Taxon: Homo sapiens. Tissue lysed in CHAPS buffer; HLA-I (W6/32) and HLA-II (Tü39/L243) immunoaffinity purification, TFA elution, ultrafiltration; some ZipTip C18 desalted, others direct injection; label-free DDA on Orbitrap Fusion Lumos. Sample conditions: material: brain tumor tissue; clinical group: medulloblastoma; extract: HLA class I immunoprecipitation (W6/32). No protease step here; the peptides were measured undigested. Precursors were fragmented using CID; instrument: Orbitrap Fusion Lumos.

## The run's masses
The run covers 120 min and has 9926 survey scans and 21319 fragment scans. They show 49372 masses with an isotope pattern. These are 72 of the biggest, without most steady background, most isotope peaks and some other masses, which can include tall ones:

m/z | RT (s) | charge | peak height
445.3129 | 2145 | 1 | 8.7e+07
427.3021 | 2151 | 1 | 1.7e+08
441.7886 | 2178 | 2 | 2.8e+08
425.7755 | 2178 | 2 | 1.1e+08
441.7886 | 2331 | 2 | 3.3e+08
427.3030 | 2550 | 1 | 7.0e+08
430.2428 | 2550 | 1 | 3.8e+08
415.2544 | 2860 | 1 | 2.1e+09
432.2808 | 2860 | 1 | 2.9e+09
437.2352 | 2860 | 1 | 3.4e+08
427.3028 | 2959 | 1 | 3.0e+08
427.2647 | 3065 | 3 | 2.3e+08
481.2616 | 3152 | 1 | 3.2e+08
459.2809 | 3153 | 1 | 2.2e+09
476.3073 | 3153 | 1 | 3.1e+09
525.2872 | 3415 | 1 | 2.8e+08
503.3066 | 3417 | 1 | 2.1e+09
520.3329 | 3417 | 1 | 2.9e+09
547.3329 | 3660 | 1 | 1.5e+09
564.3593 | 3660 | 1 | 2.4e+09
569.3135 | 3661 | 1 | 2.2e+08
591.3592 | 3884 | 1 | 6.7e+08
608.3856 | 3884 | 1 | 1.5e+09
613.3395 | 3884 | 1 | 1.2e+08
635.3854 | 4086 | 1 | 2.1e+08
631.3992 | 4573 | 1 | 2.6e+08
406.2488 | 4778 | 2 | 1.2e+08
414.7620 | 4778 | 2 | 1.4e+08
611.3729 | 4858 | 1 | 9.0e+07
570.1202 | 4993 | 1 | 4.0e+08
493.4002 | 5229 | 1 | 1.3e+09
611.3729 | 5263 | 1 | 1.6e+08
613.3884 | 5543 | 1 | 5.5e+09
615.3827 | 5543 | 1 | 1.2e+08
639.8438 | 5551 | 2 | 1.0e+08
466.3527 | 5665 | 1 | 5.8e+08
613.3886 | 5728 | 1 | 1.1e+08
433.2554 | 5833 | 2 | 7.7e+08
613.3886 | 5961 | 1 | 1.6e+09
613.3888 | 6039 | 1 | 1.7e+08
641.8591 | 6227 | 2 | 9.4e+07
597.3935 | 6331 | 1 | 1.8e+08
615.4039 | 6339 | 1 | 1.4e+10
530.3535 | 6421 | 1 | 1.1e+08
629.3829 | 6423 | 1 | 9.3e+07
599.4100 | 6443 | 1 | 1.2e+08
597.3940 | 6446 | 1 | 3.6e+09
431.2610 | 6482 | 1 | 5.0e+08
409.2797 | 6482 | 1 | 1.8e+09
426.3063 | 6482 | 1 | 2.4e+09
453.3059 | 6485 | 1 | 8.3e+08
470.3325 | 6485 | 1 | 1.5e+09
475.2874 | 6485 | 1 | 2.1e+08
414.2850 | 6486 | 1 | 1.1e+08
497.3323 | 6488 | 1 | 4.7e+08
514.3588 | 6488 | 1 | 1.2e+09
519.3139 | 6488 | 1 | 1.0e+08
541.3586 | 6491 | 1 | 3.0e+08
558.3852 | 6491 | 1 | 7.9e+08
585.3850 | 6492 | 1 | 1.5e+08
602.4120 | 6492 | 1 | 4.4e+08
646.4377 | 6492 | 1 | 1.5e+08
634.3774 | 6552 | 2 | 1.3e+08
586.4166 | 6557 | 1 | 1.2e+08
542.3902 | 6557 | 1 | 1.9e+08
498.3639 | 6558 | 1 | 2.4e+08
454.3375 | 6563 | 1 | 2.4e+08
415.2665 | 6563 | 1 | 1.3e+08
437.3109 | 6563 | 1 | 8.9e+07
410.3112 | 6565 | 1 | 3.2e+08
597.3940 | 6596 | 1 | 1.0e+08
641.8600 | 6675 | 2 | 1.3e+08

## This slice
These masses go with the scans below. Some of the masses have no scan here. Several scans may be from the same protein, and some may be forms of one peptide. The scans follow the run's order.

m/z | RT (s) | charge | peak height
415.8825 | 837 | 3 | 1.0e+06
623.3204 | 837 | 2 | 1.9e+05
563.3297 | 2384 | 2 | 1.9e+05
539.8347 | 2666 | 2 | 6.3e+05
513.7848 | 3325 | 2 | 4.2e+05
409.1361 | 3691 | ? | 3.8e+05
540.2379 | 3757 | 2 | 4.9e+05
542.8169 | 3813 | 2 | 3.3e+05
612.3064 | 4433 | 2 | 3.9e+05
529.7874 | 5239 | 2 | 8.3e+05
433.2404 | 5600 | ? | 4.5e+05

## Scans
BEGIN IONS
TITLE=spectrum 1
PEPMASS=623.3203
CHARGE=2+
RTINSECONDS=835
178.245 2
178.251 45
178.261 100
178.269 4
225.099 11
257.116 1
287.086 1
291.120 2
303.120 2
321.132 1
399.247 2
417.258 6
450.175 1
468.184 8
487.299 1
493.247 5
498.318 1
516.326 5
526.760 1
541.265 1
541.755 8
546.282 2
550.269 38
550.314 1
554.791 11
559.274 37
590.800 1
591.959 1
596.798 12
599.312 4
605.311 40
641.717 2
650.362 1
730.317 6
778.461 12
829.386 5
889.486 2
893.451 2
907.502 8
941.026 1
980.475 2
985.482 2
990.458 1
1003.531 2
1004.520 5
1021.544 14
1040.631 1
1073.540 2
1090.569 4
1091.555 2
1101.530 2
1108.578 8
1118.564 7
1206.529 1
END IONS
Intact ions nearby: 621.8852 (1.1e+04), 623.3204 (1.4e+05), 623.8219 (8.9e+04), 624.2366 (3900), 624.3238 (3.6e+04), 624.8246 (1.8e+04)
Peak labels: y3 +RNK = 417.258; y4 +V = 516.326; y6 +YV = 778.461; y7 +E = 907.502; y8 +N = 1021.544; y9 +S = 1108.578; y9^2+ = 554.791; b2 +HS = 225.099; b4 +NE = 468.184; b6 +YV = 730.317; b7 +V = 829.386; b8 +R = 985.482; b8^2+ = 493.247; b9^2+ +N = 550.269; y3-H2O = 399.247; y4-H2O = 498.318; y7-H2O = 889.486; y8-H2O = 1003.531; y8-NH3 = 1004.520; y9-H2O = 1090.569; y9-NH3 = 1091.555; y9-NH3^2+ = 546.282; b3-H2O = 321.132; b4-H2O = 450.175; b9-H2O^2+ = 541.265; b9-NH3^2+ = 541.755
Peptide: HSNEYVVRNK (confidence 0.99)

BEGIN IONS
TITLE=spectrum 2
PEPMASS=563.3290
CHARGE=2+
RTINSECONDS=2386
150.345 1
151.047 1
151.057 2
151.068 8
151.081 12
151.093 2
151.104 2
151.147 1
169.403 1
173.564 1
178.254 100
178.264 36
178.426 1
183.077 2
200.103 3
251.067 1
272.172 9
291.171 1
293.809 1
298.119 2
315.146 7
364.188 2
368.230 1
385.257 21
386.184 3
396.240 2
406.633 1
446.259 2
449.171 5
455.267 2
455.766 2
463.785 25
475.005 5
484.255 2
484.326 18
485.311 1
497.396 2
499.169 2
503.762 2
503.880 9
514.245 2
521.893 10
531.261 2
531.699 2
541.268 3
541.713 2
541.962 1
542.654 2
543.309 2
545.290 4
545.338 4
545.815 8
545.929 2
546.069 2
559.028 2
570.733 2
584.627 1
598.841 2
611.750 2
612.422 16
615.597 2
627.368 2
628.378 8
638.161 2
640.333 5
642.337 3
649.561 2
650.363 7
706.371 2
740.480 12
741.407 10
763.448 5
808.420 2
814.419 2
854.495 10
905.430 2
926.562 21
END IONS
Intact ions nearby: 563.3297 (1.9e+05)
Peak labels: y2 +PR = 272.172; y3 +L = 385.257; y4 +V = 484.326; y5 +K = 612.422; y6 +Q = 740.480; y7 +W = 926.562; y7^2+ = 463.785; b2 +AQ = 200.103; b3 +W = 386.184; b4 +Q = 514.245; b5 +K = 642.337; b6 +V = 741.407; b7 +L = 854.495; y3-NH3 = 368.230; y7-NH3^2+ = 455.267; b2-NH3 = 183.077; y7-NH3^2+ isotope = 455.766
Peptide: AQWQKVLPR (confidence 0.99)

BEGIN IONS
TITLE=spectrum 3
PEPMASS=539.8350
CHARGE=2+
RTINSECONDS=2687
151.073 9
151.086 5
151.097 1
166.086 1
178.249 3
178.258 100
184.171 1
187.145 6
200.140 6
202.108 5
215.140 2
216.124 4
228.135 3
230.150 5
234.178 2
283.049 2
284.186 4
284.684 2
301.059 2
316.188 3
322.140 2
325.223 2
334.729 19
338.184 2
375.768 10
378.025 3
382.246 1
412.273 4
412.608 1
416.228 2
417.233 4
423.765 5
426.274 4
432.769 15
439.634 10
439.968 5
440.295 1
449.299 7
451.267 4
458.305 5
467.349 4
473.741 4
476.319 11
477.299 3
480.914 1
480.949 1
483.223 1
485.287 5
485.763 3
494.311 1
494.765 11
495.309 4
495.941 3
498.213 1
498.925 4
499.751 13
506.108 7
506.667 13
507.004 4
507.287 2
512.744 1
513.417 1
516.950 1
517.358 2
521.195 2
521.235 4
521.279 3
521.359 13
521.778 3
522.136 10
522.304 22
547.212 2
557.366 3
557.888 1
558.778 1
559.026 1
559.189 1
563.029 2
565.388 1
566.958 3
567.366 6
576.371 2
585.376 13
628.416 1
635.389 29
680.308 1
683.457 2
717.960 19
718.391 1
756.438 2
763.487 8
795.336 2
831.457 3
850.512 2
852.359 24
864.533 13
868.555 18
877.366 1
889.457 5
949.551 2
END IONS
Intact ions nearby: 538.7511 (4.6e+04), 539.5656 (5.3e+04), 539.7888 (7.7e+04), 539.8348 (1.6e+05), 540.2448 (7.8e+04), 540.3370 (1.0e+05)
Peak labels: y2 +RY = 338.184; y3 +L = 451.267; y4 +A = 522.304; y5 +I = 635.389; y6 +K = 763.487; y6^2+ = 382.246; y7 +T = 864.533; y7^2+ = 432.769; b2 +TL = 215.140; b3 +T = 316.188; b5 +KI = 557.366; b8^2+ +ALR = 449.299; y7-H2O^2+ = 423.765; b4-H2O = 426.274; b8-H2O^2+ = 440.295; a2 = 187.145
Peptide: TLTKIALRY (confidence 0.99)

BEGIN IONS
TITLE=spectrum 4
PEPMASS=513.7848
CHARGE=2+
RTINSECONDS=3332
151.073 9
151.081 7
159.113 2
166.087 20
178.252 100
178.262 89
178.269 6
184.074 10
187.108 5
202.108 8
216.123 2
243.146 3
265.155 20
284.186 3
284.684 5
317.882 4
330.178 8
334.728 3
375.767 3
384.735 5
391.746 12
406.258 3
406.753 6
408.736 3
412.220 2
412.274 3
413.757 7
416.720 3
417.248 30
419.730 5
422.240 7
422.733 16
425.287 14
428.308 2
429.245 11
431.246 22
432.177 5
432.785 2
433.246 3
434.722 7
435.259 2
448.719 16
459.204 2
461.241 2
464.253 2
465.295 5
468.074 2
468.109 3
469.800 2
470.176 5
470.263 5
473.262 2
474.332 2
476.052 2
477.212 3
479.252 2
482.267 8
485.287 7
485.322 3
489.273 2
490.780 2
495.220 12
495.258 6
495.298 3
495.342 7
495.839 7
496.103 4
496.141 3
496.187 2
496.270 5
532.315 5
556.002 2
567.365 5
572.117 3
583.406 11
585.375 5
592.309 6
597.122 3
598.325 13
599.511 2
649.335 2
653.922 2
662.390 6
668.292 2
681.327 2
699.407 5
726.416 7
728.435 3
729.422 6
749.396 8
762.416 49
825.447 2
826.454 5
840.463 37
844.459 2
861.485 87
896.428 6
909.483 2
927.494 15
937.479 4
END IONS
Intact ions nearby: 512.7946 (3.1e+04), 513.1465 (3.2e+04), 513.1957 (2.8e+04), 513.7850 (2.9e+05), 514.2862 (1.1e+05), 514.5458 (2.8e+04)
Peak labels: y1 +F = 166.087; y2 +V = 265.155; y4 +GL = 435.259; y5 +Y = 598.325; y6 +K = 726.416; y7 +N = 840.463; y8 +S = 927.494; y8^2+ = 464.253; b2 +VS = 187.108; b4 +NK = 429.245; b5 +Y = 592.309; b6 +G = 649.335; b7 +L = 762.416; b8 +V = 861.485; b8^2+ = 431.246; y4-H2O = 417.248; y8-H2O = 909.483; b4-NH3 = 412.220; b8-NH3 = 844.459; b8-H2O^2+ = 422.240; b8-NH3^2+ = 422.733; a2 = 159.113; int. SNK = 330.178; int. YGLV = 433.246
Peptide: VSNKYGLVF (confidence 0.99)

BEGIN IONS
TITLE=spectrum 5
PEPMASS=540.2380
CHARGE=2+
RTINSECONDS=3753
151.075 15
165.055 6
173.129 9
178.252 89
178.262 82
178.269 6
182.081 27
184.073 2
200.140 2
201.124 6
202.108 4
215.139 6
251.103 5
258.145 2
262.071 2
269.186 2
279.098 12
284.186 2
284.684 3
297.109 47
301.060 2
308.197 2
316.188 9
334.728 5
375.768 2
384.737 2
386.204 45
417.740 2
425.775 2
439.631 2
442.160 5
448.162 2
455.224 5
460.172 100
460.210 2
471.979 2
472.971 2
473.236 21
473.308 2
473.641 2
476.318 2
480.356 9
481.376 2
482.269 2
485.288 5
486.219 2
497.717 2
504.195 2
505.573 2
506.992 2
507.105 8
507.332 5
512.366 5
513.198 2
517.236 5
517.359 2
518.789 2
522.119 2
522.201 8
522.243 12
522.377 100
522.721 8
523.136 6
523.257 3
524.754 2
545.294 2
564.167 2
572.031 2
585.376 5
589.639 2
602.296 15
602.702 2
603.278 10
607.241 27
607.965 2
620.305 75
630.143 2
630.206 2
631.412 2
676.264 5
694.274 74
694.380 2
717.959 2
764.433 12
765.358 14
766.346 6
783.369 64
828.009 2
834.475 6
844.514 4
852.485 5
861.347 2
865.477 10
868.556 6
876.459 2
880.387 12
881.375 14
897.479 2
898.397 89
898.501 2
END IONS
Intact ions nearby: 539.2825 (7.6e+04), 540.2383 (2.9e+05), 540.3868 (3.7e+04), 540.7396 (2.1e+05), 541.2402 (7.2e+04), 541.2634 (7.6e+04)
Peak labels: y1 +Y = 182.081; y2 +D = 297.109; y3 +Y = 460.172; y4 +F = 607.241; y5 +S = 694.274; b2 +SL = 201.124; b3 +G = 258.145; b4 +Q = 386.204; b5 +S = 473.236; b6 +F = 620.305; b7 +Y = 783.369; b8 +D = 898.397; y2-H2O = 279.098; y3-H2O = 442.160; y5-H2O = 676.264; y7-H2O = 861.347; b5-H2O = 455.224; b6-H2O = 602.296; b6-NH3 = 603.278; b7-H2O = 765.358; b7-NH3 = 766.346; b8-H2O = 880.387; b8-NH3 = 881.375; a2 = 173.129; int. SFYD = 513.198
Peptide: SLGQSFYDY (confidence 0.99)
Likely co-fragmented peptide: NIPPLTQTPV [z=2] - y2 = 215.139; y3 = 316.188; y5 = 545.294; b7 = 764.433; y8 = 852.485; b8 = 865.477

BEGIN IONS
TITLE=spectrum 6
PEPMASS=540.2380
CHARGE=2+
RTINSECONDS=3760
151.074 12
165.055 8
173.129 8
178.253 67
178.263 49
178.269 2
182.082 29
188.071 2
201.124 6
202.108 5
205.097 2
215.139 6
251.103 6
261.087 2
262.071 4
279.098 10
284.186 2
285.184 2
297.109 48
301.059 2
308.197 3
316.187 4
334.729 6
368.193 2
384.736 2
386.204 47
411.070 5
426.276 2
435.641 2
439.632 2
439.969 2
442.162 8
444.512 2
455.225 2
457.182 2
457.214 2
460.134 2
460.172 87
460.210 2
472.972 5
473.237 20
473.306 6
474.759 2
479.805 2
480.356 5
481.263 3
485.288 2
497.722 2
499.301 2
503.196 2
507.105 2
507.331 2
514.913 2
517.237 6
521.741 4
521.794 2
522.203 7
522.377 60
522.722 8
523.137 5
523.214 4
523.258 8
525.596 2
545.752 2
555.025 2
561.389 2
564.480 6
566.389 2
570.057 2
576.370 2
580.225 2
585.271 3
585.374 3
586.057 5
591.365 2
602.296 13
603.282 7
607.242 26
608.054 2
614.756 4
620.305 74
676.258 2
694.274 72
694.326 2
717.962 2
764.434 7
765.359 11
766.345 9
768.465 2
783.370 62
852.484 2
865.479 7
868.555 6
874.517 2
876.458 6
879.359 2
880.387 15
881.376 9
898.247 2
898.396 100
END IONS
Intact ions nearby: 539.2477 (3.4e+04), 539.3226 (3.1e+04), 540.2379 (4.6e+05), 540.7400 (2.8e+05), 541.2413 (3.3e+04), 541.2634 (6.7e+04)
Same precursor as scan 5 and at about the same time. Shared peaks include scan 5's b6, b7, b8, y1, y2, y3, y4 and y5.
Peak labels: y1 +Y = 182.082; y2 +D = 297.109; y3 +Y = 460.172; y4 +F = 607.242; y5 +S = 694.274; y7 +GQ = 879.359; b2 +SL = 201.124; b4 +GQ = 386.204; b5 +S = 473.237; b6 +F = 620.305; b7 +Y = 783.370; b8 +D = 898.396; y2-H2O = 279.098; y3-H2O = 442.162; y5-H2O = 676.258; b4-H2O = 368.193; b5-H2O = 455.225; b6-H2O = 602.296; b6-NH3 = 603.282; b7-H2O = 765.359; b7-NH3 = 766.345; b8-H2O = 880.387; b8-NH3 = 881.376; a2 = 173.129
Peptide: SLGQSFYDY (confidence 0.99)
Likely co-fragmented peptide: NIPPLTQTPV [z=2] - y2 = 215.139; y3 = 316.187; b7 = 764.434; y8 = 852.484; b8 = 865.479

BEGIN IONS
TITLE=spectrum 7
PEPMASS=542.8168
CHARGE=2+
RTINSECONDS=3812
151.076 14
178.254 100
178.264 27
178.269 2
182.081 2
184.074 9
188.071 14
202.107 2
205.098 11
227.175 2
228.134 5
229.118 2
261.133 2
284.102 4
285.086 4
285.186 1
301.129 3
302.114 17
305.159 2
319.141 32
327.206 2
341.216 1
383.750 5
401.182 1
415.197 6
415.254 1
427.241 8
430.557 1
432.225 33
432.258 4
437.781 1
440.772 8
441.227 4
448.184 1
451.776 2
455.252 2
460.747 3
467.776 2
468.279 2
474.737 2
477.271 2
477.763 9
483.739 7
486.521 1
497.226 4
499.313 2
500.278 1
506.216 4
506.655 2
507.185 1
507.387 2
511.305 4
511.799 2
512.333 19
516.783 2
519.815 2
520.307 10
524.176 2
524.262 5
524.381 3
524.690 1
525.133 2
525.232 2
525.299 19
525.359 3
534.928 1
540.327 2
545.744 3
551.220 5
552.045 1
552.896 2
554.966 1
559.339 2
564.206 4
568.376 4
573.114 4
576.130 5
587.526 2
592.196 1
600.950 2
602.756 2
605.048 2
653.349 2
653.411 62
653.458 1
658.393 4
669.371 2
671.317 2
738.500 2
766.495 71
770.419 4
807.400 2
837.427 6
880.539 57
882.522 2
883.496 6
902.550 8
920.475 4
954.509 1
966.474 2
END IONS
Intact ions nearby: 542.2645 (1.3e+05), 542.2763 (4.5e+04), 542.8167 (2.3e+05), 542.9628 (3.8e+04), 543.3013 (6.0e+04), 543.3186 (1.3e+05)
Peak labels: y1 +W = 205.098; y2 +N = 319.141; y3 +L = 432.225; y5 +II = 658.393; b4 = 427.241; b5 +I = 540.327; b6 +I = 653.411; b6^2+ = 327.206; b7 +L = 766.495; b7^2+ = 383.750; b8 +N = 880.539; b8^2+ = 440.772; y2-H2O = 301.129; y2-NH3 = 302.114; y3-NH3 = 415.197; b8-NH3^2+ = 432.258; a5 = 512.333; a7 = 738.500; int. II = 227.175; int. LN = 228.134; int. ILN = 341.216
Peptide: RAAQIILNW (confidence 0.98)

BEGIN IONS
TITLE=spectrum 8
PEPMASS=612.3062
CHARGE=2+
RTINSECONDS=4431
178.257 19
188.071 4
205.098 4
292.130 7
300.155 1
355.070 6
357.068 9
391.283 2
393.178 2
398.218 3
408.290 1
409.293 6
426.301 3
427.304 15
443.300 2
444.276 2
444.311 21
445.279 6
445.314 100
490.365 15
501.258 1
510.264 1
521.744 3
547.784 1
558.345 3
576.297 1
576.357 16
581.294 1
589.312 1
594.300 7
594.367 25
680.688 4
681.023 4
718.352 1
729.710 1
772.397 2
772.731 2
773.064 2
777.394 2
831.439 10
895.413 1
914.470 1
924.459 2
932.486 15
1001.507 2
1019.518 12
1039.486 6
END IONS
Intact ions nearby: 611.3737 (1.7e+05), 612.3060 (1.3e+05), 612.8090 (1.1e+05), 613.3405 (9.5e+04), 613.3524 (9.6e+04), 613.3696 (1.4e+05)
Peak labels: y1 +W = 205.098; y2 +S = 292.130; y3 +T = 393.178; y6 +RDL = 777.394; y7 +F = 924.459; y8 +D = 1039.486; b3 +LAD = 300.155; b6 +FRD = 718.352; b7 +L = 831.439; b8 +T = 932.486; b9 +S = 1019.518; b9^2+ = 510.264; b8-H2O = 914.470; b9-H2O = 1001.507; b9-H2O^2+ = 501.258
Peptide: LADFRDLTSW (confidence 0.99)

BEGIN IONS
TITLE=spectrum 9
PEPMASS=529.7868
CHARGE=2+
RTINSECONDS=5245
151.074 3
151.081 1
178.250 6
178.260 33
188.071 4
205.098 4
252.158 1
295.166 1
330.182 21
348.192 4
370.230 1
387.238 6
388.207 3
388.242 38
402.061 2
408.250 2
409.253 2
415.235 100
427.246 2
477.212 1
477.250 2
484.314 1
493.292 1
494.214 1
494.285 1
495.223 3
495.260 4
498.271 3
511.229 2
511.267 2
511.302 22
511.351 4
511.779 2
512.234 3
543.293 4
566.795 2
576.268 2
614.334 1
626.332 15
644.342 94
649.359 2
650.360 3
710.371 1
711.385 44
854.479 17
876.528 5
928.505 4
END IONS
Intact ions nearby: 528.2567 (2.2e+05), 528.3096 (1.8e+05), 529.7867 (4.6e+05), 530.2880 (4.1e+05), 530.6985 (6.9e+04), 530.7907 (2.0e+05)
Peak labels: y1 +W = 205.098; y3 +PL = 415.235; y4 +Q = 543.293; y5 +A = 614.334; y6 +P = 711.385; b3 +FSL = 348.192; b6 +PAQ = 644.342; b8 +PL = 854.479; b3-H2O = 330.182; b5-H2O = 498.271; b6-H2O = 626.332
Peptide: FSLPAQPLW (confidence 0.99)

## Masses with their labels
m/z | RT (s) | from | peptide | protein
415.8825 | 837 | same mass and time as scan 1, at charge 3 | HSNEYVVRNK | TTC3
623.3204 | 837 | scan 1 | HSNEYVVRNK | TTC3
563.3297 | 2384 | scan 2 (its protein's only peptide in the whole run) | AQWQKVLPR | COA3 (rests on one peptide)
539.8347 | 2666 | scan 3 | TLTKIALRY | COPB1
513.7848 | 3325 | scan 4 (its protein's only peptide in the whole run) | VSNKYGLVF | NUP214 (rests on one peptide)
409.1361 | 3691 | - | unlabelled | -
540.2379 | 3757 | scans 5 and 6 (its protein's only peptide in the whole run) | SLGQSFYDY | SNX27 (rests on one peptide)
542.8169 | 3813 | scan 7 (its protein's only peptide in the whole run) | RAAQIILNW | IRAK2 (rests on one peptide)
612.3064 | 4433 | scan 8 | LADFRDLTSW | SPTAN1
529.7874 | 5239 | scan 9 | FSLPAQPLW | RAD21
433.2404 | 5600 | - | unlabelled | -